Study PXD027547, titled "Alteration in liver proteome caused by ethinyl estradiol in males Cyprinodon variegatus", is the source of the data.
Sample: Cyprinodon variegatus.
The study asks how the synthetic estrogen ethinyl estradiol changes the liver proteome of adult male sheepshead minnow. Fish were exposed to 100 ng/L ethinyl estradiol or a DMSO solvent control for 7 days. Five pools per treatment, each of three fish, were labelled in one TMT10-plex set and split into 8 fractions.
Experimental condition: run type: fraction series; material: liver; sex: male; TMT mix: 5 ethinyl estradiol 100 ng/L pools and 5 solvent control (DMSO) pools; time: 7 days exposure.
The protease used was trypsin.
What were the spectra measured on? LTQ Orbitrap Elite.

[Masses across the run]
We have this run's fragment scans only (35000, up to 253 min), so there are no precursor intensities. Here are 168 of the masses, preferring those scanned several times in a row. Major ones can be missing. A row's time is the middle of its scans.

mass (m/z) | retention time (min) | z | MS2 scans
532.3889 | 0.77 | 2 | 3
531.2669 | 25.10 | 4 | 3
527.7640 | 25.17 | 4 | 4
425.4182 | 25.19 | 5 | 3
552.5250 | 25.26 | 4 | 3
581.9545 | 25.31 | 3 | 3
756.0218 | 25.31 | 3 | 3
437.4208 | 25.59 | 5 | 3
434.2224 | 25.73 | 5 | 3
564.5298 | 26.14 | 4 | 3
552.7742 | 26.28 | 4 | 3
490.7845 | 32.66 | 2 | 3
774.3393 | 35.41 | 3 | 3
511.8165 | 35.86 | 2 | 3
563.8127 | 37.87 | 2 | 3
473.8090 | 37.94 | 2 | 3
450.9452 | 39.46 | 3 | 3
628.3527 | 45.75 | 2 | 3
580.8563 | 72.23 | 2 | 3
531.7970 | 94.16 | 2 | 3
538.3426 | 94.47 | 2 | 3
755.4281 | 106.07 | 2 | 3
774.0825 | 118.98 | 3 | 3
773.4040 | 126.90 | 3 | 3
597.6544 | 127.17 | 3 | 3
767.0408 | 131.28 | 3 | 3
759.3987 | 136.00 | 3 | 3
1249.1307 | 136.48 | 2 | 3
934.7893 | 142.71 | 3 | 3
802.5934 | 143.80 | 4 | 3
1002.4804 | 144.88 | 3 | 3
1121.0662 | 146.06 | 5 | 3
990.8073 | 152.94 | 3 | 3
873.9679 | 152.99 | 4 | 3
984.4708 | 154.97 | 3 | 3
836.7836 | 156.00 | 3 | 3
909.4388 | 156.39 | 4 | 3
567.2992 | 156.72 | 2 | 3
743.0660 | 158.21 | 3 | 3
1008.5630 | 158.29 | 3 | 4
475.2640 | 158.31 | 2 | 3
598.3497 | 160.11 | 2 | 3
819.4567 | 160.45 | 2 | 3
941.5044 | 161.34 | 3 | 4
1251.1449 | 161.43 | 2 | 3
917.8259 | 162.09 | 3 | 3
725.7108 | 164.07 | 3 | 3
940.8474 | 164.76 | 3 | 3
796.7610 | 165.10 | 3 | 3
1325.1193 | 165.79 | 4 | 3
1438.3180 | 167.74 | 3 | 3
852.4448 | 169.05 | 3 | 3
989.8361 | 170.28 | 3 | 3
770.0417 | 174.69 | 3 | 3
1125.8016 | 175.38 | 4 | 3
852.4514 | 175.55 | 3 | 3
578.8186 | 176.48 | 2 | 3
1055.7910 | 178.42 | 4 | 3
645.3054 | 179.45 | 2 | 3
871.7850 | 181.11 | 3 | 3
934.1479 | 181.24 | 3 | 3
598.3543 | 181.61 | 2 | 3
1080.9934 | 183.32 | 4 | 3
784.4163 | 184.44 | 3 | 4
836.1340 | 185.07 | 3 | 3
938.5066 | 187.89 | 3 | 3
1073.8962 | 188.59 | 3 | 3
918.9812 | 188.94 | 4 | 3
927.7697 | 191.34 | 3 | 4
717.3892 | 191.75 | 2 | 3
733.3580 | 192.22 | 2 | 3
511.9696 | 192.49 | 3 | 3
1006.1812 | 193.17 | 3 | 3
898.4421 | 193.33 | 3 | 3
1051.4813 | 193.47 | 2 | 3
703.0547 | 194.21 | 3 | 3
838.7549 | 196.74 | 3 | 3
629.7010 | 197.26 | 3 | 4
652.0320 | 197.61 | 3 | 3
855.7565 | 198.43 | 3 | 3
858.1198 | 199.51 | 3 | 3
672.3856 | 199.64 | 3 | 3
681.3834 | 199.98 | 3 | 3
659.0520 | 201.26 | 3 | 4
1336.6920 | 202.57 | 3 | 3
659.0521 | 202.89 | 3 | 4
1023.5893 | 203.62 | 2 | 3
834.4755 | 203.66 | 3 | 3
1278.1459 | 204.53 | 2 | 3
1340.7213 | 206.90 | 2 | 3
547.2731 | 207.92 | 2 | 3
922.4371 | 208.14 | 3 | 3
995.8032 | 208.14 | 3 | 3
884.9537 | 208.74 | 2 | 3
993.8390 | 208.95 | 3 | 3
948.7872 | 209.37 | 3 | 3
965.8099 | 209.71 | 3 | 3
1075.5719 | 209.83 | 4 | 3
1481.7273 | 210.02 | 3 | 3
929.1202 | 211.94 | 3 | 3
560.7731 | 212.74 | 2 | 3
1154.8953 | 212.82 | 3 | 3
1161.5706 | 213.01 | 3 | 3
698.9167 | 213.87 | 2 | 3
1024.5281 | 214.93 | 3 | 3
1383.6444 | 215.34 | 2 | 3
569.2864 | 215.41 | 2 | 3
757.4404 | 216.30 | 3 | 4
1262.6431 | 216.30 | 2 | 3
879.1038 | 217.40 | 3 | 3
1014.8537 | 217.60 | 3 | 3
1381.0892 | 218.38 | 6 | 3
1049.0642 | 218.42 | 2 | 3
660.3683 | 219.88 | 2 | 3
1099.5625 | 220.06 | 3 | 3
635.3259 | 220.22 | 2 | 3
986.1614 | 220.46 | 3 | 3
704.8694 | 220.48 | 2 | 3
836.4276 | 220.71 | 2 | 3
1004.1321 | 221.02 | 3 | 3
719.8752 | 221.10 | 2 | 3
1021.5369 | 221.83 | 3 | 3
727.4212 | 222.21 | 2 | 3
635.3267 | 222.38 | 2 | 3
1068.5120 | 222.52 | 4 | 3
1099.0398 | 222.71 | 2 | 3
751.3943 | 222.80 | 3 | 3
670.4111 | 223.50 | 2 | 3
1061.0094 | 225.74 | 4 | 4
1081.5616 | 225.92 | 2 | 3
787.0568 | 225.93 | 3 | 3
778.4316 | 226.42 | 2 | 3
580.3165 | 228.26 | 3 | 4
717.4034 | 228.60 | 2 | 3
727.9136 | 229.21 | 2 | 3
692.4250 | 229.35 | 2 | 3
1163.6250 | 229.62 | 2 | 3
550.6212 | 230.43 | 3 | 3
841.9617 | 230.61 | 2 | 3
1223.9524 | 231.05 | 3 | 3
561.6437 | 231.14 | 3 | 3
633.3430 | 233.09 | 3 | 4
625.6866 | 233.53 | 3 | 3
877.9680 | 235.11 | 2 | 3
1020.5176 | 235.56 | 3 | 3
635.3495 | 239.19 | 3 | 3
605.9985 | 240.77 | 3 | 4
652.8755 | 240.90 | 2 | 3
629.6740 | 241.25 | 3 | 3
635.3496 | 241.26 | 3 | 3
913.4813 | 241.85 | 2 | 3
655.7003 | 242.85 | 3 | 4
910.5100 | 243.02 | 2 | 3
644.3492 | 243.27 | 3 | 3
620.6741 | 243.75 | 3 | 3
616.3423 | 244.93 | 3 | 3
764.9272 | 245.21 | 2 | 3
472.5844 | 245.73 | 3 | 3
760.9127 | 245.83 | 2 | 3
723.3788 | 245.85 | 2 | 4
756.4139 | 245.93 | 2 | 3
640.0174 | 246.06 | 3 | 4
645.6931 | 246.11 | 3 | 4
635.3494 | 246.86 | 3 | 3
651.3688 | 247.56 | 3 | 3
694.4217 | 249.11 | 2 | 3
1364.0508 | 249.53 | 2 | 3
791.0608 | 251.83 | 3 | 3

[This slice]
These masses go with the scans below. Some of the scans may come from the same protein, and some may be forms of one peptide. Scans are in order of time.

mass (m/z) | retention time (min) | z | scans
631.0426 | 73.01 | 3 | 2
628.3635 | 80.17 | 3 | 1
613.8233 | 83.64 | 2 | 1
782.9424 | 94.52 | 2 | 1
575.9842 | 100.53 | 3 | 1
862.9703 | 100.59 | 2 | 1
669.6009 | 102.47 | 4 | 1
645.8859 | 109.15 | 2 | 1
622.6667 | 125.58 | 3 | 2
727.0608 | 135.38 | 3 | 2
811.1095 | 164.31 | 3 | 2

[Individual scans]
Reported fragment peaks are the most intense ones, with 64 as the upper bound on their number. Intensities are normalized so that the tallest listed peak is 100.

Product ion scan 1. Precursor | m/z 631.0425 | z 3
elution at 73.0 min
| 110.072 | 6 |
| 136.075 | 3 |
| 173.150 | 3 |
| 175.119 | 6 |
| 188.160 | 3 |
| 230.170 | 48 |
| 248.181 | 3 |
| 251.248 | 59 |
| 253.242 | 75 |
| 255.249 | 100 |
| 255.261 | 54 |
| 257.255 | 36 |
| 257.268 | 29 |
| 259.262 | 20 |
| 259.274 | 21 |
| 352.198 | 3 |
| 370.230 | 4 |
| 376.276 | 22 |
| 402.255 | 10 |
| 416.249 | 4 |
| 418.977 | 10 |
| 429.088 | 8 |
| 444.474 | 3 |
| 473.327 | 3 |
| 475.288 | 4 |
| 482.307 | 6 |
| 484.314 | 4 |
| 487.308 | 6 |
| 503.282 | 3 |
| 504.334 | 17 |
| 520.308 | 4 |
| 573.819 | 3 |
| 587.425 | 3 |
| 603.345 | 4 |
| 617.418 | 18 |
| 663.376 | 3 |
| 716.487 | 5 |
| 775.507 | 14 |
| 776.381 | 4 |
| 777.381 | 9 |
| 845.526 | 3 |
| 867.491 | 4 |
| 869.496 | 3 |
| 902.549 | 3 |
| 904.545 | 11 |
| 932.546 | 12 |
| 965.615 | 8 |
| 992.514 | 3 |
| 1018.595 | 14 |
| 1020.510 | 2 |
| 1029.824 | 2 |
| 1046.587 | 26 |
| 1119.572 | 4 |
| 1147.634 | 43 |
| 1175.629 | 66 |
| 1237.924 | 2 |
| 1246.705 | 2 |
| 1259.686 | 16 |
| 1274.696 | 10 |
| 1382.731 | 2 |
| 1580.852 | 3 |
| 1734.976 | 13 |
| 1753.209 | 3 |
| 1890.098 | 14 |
Labelled peaks: y1 = 376.276, y2 = 504.334, y3 = 617.418, y4 = 716.487, y5 = 845.526, b1 = 587.425, b3++ = 402.255, b4 = 932.546, b5 = 1046.587, b6 = 1175.629, b7 = 1274.696, y2-NH3 = 487.308, a3 = 775.507, a4 = 904.545, a5 = 1018.595, a6 = 1147.634, a7 = 1246.705, cleaved tag = 230.170
Top hit: [+229.1629]-K[+229.1629]SEENEVLQK[+229.1629], very strong, 99%
Source protein: Pinin (A0A3Q2CB64)

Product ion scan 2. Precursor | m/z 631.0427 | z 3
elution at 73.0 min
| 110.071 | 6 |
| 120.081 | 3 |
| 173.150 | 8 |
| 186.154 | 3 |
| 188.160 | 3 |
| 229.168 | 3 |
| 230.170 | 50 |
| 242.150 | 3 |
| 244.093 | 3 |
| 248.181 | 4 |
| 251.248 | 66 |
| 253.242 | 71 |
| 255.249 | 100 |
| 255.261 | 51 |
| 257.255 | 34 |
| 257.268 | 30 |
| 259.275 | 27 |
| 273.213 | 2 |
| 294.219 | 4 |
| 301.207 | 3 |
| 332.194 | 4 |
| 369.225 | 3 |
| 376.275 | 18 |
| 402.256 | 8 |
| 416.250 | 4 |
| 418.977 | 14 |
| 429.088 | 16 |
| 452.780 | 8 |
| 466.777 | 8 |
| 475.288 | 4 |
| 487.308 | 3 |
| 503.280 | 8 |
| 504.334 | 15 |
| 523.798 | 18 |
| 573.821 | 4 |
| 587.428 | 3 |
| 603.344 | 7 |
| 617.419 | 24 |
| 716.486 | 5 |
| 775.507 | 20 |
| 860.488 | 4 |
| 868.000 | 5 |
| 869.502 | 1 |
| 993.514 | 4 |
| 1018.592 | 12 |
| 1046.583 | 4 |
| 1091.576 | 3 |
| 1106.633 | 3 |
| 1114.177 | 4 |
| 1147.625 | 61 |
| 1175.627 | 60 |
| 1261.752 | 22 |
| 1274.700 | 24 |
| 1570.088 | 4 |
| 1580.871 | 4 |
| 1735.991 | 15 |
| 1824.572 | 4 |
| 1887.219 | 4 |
The same precursor as scan 1 and at about the same time. The peaks in common include that scan's b3++, b5, b6, b7, y1, y2, y3 and y4.
Labelled peaks: y1 = 376.275, y2 = 504.334, y3 = 617.419, y4 = 716.486, b1 = 587.428, b1++ = 294.219, b3++ = 402.256, b4++ = 466.777, b5 = 1046.583, b5++ = 523.798, b6 = 1175.627, b7 = 1274.700, y2-NH3 = 487.308, a3 = 775.507, a5 = 1018.592, cleaved tag = 230.170
Top hit: [+229.1629]-K[+229.1629]SEENEVLQK[+229.1629], very strong, 99%
Source protein: Pinin (A0A3Q2CB64)

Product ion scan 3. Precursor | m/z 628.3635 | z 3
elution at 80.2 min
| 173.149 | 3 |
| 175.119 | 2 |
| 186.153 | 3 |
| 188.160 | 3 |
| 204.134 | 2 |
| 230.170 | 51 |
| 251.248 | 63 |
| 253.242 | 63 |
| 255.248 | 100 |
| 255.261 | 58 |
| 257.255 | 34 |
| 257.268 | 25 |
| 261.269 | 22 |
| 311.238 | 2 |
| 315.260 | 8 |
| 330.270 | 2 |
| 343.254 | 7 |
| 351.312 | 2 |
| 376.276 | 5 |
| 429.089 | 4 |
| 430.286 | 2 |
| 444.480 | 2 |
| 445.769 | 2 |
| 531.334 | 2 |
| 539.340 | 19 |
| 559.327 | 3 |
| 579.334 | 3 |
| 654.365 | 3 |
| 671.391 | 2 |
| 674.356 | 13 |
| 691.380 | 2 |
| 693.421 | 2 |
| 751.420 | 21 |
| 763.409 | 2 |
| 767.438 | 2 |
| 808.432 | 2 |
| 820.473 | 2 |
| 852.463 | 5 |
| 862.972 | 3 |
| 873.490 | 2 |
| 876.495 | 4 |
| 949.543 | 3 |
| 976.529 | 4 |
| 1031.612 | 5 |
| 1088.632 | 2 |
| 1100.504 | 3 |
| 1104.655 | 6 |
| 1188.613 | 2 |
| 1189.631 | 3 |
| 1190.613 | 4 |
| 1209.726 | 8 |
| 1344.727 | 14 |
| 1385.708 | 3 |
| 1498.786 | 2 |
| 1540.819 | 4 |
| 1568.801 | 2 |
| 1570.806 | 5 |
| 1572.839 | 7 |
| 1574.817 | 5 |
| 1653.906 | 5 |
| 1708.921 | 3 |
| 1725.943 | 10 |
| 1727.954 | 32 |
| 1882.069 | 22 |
Labelled peaks: y1 = 376.276, y2 = 539.340, y3 = 654.365, y4 = 751.420, y5 = 852.463, y6 = 1209.726, y9 = 1540.819, b1 = 343.254, b2 = 430.286, b3 = 559.327, b4 = 674.356, b5 = 1031.612, b8 = 1344.727, a1 = 315.260, a3 = 531.334, cleaved tag = 230.170
Top hit: [+229.1629]-ISEDK[+229.1629]TPDYK[+229.1629], very strong, 99%
Source protein: Junction plakoglobin a (A0A3Q2EG32)

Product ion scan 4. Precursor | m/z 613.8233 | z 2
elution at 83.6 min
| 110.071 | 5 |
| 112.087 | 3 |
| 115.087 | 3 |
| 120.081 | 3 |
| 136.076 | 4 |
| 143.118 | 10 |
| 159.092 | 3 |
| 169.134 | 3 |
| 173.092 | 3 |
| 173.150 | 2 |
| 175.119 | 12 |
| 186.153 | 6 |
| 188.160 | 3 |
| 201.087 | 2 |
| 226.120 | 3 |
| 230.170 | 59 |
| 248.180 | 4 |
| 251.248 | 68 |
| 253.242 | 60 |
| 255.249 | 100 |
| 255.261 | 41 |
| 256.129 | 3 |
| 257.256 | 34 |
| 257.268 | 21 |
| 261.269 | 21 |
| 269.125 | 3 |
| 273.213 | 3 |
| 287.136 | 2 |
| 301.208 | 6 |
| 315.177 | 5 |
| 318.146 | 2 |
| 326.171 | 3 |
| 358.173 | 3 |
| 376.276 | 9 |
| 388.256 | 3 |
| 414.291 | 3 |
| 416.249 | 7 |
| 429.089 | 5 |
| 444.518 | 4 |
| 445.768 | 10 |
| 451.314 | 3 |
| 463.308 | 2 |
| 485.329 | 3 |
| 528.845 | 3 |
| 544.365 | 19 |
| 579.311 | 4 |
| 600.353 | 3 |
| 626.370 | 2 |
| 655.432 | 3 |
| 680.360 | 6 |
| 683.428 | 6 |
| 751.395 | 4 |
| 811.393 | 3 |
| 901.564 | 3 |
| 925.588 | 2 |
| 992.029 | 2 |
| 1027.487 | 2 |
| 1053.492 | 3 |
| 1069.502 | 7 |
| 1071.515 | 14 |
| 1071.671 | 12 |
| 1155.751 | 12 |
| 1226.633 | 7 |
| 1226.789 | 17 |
Labelled peaks: y1 = 175.119, y7 = 811.393, b1 = 416.249, b2 = 579.311, b3 = 680.360, b4 = 751.395, y2-NH3 = 287.136, y3-NH3 = 358.173, a1 = 388.256, prec = 1226.633, immonium R-NH3 = 112.087, immonium Y = 136.076, immonium W = 159.092, cleaved tag = 230.170
Top hit: [+229.1629]-WYTATAER, strong, 90%
Source protein: Adaptor related protein complex 1 subunit sigma 1 (A0A3Q2CUK9)

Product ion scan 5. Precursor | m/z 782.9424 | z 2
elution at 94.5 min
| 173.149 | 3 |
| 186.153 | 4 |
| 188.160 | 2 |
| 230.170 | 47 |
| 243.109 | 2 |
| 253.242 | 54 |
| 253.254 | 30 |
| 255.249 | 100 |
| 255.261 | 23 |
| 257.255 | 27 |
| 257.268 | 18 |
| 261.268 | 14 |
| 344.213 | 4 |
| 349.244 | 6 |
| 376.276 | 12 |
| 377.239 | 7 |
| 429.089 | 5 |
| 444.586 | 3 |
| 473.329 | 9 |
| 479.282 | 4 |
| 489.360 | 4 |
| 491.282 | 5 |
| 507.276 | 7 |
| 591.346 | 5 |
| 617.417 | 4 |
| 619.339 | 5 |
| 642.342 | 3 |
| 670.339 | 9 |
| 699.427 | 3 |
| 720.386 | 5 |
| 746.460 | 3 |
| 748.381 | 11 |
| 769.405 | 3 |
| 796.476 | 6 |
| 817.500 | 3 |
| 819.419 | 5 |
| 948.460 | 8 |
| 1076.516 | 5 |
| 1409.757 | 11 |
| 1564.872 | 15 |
Labelled peaks: y1 = 376.276, y2 = 489.360, y3 = 617.417, y4 = 746.460, y5 = 817.500, b1 = 377.239, b2 = 491.282, b3 = 619.339, b4 = 748.381, b5 = 819.419, b6 = 948.460, b7 = 1076.516, a1 = 349.244, a3 = 591.346, a4 = 720.386, prec = 1564.872, cleaved tag = 230.170
Top hit: [+229.1629]-FNQEAEQLK[+229.1629], very strong, 99%
Source protein: Apolipoprotein A-IV (A0A3Q2CTA7)

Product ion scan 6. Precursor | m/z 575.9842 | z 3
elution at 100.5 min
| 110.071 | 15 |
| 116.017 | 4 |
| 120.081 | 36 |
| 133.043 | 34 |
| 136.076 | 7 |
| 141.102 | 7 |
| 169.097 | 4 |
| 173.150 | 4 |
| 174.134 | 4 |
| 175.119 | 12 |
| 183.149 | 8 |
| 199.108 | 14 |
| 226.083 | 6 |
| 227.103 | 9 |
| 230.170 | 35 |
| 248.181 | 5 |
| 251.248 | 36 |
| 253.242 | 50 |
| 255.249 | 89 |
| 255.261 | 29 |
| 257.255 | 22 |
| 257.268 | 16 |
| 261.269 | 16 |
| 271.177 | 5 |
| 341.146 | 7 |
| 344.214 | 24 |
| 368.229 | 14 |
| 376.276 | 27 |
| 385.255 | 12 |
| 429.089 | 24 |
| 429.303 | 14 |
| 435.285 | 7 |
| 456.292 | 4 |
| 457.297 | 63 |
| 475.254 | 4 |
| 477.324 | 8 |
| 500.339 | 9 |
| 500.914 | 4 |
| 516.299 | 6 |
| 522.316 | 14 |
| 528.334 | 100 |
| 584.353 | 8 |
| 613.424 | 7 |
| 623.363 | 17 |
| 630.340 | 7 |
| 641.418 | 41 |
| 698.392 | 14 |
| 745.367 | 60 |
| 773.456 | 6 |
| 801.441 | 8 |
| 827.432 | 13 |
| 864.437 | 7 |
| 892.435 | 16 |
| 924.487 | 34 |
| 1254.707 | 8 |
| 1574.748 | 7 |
Labelled peaks: y1 = 175.119, y3 = 385.255, y4 = 456.292, y5 = 584.353, y6 = 698.392, y7 = 827.432, y8 = 924.487, b1 = 344.214, b2 = 457.297, b3 = 528.334, b4 = 641.418, b5 = 801.441, y2-NH3 = 271.177, y3-NH3 = 368.229, a2 = 429.303, a3 = 500.339, a4 = 613.424, a5 = 773.456, PEN internal = 341.146, immonium C(cam) = 133.043, cleaved tag = 230.170
Top hit: [+229.1629]-NLALC[+57.0215]PENQAPIR with an M+1 precursor, very strong, 99%
Source protein: Junction plakoglobin a (A0A3Q2EG32)

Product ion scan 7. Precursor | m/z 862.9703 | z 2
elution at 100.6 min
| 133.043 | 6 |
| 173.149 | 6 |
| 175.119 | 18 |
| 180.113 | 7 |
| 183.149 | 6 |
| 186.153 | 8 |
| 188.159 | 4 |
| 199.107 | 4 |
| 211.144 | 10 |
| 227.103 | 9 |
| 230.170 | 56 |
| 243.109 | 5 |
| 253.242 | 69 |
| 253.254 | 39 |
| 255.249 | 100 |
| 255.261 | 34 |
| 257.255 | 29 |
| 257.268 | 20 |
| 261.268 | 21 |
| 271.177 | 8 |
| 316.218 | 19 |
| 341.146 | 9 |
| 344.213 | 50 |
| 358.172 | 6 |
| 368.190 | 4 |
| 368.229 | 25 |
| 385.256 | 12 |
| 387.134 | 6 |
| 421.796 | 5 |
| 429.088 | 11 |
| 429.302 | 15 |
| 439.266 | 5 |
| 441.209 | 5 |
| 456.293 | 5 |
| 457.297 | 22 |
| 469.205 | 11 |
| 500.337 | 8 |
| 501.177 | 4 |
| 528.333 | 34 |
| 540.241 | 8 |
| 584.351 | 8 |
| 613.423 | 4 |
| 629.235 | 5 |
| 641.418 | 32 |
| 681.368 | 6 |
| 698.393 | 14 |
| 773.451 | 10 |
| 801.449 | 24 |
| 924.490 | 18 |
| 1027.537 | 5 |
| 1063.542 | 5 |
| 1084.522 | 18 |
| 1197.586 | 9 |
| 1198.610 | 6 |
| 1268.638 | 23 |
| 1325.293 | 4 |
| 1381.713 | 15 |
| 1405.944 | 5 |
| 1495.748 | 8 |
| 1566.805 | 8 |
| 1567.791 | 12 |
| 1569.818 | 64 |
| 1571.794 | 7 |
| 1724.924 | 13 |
Labelled peaks: y1 = 175.119, y3 = 385.256, y4 = 456.293, y5 = 584.351, y6 = 698.393, y8 = 924.490, y9 = 1084.522, y11 = 1268.638, y12 = 1381.713, b1 = 344.213, b2 = 457.297, b3 = 528.333, b4 = 641.418, b5 = 801.449, b7 = 1027.537, y2-NH3 = 271.177, y3-NH3 = 368.229, y4-NH3 = 439.266, y6-NH3 = 681.368, a1 = 316.218, a2 = 429.302, a3 = 500.337, a4 = 613.423, a5 = 773.451, prec = 1724.924, PEN internal = 341.146, C[+57.0215]PE internal = 387.134, PENQ internal = 469.205, C[+57.0215]PEN internal = 501.177, PENQA internal = 540.241, immonium C(cam) = 133.043, cleaved tag = 230.170
Top hit: [+229.1629]-NLALC[+57.0215]PENQAPIR, very strong, 99%
Source protein: Junction plakoglobin a (A0A3Q2EG32)

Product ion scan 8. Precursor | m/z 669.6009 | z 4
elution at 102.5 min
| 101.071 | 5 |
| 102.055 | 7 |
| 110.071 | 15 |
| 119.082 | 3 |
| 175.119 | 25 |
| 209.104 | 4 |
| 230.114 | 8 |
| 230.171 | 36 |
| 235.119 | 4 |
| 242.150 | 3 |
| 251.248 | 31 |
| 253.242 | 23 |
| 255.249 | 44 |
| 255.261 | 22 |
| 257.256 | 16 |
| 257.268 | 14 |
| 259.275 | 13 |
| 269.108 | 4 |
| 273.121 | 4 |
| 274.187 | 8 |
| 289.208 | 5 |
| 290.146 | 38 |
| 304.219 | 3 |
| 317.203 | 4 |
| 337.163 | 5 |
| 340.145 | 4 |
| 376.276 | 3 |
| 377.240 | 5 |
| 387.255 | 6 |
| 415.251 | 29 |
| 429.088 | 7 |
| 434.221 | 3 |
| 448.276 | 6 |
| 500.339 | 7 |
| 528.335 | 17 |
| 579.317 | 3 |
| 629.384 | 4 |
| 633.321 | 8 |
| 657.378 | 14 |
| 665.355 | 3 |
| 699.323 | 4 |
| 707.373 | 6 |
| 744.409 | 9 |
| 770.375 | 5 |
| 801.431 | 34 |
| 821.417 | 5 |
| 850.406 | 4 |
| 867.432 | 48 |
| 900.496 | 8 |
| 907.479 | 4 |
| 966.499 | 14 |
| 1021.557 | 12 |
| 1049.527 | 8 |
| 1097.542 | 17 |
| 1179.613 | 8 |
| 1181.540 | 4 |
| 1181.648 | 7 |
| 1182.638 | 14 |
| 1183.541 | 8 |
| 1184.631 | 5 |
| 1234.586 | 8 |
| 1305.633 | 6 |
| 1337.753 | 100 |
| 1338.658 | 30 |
Labelled peaks: y1 = 175.119, y2 = 274.187, y5 = 633.321, y6 = 770.375, y7 = 867.432, y7++ = 434.221, y8 = 966.499, y9 = 1097.542, y11 = 1305.633, b2 = 415.251, b3 = 528.335, b4 = 657.378, b5 = 744.409, b6 = 801.431, b7 = 900.496, y7-NH3 = 850.406, a2 = 387.255, a3 = 500.339, a4 = 629.384, QAH internal = 337.163, AHM internal = 340.145, immonium Q = 101.071, immonium E = 102.055, immonium H = 110.071, cleaved tag = 230.171
Top hit: [+229.1629]-GQLESGVTQLQAHMVPHTEEVR, very strong, 99%
Source protein: Apolipoprotein A-IV (A0A3Q2CTA7)

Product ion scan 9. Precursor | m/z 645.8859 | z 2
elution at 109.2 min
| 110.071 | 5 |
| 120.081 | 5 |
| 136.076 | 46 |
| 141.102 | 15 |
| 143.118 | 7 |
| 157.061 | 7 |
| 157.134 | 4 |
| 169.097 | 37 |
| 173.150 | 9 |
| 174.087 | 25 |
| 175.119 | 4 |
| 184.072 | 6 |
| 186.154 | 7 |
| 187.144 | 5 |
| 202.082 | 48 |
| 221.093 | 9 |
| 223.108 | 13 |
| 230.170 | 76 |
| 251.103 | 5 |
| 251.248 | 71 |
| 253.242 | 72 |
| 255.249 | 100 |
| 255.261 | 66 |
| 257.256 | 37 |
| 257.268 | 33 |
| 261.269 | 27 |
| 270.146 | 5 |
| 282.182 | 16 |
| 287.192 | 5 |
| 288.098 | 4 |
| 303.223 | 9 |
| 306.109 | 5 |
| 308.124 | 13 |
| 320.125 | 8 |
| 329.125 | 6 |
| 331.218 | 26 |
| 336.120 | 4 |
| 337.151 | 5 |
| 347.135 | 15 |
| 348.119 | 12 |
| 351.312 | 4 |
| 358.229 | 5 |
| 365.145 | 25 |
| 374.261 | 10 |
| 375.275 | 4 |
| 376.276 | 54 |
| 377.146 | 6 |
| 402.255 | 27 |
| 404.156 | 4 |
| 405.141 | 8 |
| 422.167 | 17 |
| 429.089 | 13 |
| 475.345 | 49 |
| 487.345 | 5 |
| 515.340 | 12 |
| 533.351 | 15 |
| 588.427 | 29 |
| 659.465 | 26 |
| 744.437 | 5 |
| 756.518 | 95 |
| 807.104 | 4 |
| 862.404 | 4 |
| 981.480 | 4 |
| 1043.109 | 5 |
Labelled peaks: y1 = 376.276, y2 = 475.345, y3 = 588.427, y4 = 659.465, y5 = 756.518, b2 = 202.082, b3 = 365.145, b4 = 422.167, b2-H2O = 184.072, b3-H2O = 347.135, b3-NH3 = 348.119, b4-H2O = 404.156, b4-NH3 = 405.141, a2 = 174.087, a3 = 337.151, IPA internal = 282.182, SYG internal = 308.124, immonium Y = 136.076, cleaved tag = 230.170
Top hit: NSYGIPAIVK[+229.1629], very strong, 99%
Source protein: Junction plakoglobin a (A0A3Q2EG32)

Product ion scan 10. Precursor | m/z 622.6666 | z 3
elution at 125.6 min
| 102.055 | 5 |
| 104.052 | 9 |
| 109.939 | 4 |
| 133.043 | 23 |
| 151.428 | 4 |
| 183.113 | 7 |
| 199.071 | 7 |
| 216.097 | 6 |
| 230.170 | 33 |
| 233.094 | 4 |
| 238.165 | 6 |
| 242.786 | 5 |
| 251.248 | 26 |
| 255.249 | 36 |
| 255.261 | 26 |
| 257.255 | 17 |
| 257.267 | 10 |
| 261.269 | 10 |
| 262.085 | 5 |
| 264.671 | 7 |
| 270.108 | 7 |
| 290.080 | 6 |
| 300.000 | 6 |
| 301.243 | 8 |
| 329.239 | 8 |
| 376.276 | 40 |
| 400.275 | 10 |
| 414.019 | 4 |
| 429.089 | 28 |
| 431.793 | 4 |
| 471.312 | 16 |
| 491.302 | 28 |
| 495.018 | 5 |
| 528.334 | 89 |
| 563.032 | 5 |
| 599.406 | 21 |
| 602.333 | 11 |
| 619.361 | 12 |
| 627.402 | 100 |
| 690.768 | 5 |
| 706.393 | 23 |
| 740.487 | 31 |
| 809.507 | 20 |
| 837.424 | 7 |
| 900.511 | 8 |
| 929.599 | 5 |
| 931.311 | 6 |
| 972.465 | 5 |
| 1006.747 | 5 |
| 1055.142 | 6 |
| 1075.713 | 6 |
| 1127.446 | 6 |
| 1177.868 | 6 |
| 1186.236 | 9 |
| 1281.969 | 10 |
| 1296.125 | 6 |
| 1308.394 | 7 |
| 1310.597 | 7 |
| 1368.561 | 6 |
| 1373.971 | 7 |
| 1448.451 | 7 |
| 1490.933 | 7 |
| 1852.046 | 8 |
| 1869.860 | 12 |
Labelled peaks: y1 = 376.276, y2 = 491.302, y3 = 619.361, y4 = 706.393, b1 = 329.239, b2 = 400.275, b3 = 471.312, b4 = 528.334, b5 = 627.402, b6 = 740.487, b7 = 900.511, y3-NH3 = 602.333, a1 = 301.243, a5 = 599.406, SQ internal = 216.097, C[+57.0215]E-CO internal = 262.085, C[+57.0215]E internal = 290.080, immonium E = 102.055, immonium M = 104.052, immonium C(cam) = 133.043, cleaved tag = 230.170
Top hit: [+229.1629]-VAAGVLC[+57.0215]EMSQDK[+229.1629], very strong, 99%
Source protein: Junction plakoglobin a (A0A3Q2EG32)

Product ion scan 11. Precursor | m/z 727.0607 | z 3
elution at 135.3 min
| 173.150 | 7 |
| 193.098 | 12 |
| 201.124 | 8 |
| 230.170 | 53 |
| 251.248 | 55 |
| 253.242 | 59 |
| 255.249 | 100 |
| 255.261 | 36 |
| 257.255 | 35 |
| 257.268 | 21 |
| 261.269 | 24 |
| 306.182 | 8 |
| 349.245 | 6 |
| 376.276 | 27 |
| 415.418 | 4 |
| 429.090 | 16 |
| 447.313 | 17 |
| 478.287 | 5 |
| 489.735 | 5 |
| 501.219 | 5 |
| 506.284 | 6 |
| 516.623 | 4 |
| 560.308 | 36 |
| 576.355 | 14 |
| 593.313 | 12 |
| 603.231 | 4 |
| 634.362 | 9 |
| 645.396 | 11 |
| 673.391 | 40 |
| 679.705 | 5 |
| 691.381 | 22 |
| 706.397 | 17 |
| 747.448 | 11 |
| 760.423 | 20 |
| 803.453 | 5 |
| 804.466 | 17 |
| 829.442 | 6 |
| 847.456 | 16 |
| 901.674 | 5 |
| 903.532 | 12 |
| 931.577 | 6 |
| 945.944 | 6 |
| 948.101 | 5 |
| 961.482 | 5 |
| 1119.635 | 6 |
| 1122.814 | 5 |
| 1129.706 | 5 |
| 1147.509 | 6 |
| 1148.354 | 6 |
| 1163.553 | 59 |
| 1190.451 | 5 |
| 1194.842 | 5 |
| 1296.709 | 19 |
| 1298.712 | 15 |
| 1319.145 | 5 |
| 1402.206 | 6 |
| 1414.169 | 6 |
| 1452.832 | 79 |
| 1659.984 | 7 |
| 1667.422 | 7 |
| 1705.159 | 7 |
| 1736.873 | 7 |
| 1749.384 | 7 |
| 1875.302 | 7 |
Labelled peaks: y1 = 376.276, y2 = 447.313, y3 = 576.355, y4 = 691.381, y5 = 804.466, y6 = 903.532, b3 = 560.308, b4 = 673.391, b5 = 760.423, b6 = 847.456, b9 = 1163.553, b6-H2O = 829.442, a4 = 645.396, cleaved tag = 230.170
Top hit: [+229.1629]-LC[+57.0215]GLSSNSDLVLDEAK[+229.1629], very strong, 99%
Source protein: Factor XIIa inhibitor-like (A0A3Q2CRW5)

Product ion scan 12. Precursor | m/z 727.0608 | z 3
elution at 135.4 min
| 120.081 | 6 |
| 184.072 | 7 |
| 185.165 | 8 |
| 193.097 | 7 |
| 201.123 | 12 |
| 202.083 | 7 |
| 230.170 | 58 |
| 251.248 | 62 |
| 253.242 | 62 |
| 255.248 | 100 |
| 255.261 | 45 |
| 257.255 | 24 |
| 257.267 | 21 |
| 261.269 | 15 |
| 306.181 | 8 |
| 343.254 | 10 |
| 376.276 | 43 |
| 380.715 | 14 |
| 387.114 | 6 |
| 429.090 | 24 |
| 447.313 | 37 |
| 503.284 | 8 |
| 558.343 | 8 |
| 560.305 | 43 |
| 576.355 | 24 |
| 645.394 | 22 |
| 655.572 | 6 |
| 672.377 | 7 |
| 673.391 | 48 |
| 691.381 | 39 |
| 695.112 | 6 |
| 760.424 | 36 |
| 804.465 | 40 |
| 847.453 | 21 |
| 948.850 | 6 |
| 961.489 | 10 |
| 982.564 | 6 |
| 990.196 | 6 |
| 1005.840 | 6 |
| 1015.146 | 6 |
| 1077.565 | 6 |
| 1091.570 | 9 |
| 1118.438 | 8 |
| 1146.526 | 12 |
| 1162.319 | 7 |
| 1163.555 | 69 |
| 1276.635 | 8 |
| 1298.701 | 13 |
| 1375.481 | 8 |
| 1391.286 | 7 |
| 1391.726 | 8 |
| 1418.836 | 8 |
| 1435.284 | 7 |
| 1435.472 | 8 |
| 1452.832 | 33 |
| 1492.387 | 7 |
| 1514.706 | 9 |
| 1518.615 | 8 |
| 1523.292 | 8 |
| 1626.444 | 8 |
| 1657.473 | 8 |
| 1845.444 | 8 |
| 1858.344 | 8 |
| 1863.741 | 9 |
The same precursor as scan 11 and at about the same time. Shared peaks include scan 11's b5, b6, b9, y1, y2, y3, y4 and y5.
Labelled peaks: y1 = 376.276, y2 = 447.313, y3 = 576.355, y4 = 691.381, y5 = 804.465, b1 = 343.254, b2 = 503.284, b3 = 560.305, b4 = 673.391, b5 = 760.424, b6 = 847.453, b7 = 961.489, b9 = 1163.555, b10 = 1276.635, y3-H2O = 558.343, b9-NH3 = 1146.526, a4 = 645.394, cleaved tag = 230.170
Top hit: [+229.1629]-LC[+57.0215]GLSSNSDLVLDEAK[+229.1629], very strong, 99%
Source protein: Factor XIIa inhibitor-like (A0A3Q2CRW5)

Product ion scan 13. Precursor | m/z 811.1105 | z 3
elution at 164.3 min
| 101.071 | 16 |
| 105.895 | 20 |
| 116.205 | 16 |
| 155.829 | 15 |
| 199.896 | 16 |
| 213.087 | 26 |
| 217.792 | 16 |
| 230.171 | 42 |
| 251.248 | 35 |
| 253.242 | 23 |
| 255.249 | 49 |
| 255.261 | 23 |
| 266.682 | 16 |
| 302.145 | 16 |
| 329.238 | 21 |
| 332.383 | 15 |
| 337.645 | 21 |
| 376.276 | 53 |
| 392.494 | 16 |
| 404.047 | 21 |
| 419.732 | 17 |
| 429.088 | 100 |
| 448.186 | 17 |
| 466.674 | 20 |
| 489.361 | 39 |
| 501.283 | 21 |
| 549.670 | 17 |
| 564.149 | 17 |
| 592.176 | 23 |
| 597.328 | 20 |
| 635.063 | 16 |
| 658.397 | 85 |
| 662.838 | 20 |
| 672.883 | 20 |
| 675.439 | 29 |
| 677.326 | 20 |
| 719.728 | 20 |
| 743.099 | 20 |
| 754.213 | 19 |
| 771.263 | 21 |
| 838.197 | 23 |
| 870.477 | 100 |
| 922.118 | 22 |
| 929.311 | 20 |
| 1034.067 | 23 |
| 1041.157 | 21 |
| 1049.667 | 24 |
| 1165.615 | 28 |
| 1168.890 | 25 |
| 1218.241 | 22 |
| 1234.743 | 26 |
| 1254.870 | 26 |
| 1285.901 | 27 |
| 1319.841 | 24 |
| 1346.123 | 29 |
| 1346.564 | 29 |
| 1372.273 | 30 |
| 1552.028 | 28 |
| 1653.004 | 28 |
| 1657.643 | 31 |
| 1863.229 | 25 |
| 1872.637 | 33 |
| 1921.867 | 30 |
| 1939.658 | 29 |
Labelled peaks: y1 = 376.276, y2 = 489.361, y3 = 675.439, b1 = 329.238, b4 = 658.397, b6 = 870.477, immonium Q = 101.071, cleaved tag = 230.171
Top hit: [+229.1629]-VITDPDLLQSSNEDWLK[+229.1629], strong, 90%
Source protein: D-2-hydroxyglutarate dehydrogenase, mitochondrial (A0A3Q2E9Y3)

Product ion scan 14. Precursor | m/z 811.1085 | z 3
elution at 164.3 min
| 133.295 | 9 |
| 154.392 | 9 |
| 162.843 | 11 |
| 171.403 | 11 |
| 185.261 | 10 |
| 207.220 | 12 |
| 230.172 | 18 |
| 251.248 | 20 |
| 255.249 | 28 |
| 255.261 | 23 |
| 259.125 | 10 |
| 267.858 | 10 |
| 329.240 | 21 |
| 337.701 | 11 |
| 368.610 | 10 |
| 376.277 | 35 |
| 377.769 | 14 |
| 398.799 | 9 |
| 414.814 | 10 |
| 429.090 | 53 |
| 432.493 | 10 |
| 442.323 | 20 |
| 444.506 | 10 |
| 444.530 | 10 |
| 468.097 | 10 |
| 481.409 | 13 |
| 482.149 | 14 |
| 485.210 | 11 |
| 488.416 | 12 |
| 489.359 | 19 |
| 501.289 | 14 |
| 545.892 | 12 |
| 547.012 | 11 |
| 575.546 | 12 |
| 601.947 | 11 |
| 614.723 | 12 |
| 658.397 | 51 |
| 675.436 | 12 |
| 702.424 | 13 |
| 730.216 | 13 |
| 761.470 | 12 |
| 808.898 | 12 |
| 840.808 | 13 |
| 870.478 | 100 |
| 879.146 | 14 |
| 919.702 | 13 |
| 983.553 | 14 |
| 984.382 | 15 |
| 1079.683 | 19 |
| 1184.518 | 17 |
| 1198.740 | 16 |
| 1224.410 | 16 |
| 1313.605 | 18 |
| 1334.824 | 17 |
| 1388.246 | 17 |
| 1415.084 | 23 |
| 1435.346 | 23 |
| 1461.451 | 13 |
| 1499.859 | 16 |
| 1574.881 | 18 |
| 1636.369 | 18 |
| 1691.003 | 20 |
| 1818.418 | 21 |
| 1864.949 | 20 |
Same precursor as scan 13 and at about the same time. The peaks in common include scan 13's b1, b4, b6, y1, y2 and y3.
Labelled peaks: y1 = 376.277, y2 = 489.359, y3 = 675.436, b1 = 329.240, b2 = 442.323, b4 = 658.397, b6 = 870.478, b7 = 983.553, cleaved tag = 230.172
Top hit: [+229.1629]-VITDPDLLQSSNEDWLK[+229.1629], very strong, 99%
Source protein: D-2-hydroxyglutarate dehydrogenase, mitochondrial (A0A3Q2E9Y3)

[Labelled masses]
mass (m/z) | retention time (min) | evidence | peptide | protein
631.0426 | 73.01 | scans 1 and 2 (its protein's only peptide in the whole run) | [+229.1629]-K[+229.1629]SEENEVLQK[+229.1629] | Pinin (A0A3Q2CB64) (rests on one peptide)
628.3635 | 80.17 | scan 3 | [+229.1629]-ISEDK[+229.1629]TPDYK[+229.1629] | Junction plakoglobin a (A0A3Q2EG32)
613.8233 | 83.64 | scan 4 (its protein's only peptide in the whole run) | [+229.1629]-WYTATAER | Adaptor related protein complex 1 subunit sigma 1 (A0A3Q2CUK9) (rests on one peptide)
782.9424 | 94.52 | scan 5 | [+229.1629]-FNQEAEQLK[+229.1629] | Apolipoprotein A-IV (A0A3Q2CTA7)
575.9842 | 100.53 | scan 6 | [+229.1629]-NLALC[+57.0215]PENQAPIR with an M+1 precursor | Junction plakoglobin a (A0A3Q2EG32)
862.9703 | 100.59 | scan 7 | [+229.1629]-NLALC[+57.0215]PENQAPIR | Junction plakoglobin a (A0A3Q2EG32)
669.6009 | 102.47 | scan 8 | [+229.1629]-GQLESGVTQLQAHMVPHTEEVR | Apolipoprotein A-IV (A0A3Q2CTA7)
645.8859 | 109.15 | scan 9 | NSYGIPAIVK[+229.1629] | Junction plakoglobin a (A0A3Q2EG32)
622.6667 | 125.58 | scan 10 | [+229.1629]-VAAGVLC[+57.0215]EMSQDK[+229.1629] | Junction plakoglobin a (A0A3Q2EG32)
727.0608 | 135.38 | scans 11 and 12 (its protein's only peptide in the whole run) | [+229.1629]-LC[+57.0215]GLSSNSDLVLDEAK[+229.1629] | Factor XIIa inhibitor-like (A0A3Q2CRW5) (rests on one peptide)
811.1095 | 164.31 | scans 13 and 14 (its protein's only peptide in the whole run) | [+229.1629]-VITDPDLLQSSNEDWLK[+229.1629] | D-2-hydroxyglutarate dehydrogenase, mitochondrial (A0A3Q2E9Y3) (rests on one peptide)

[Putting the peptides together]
- Scans 3, 6, 7, 9 and 10: 4 peptides of Junction plakoglobin a (A0A3Q2EG32). These scans cover residues 467-476, 496-508, 591-603 and 640-649 of its 724 residues.
- Scans 5 and 8: 2 peptides of Apolipoprotein A-IV (A0A3Q2CTA7). These scans cover residues 94-102 and 163-184 of its 254 residues.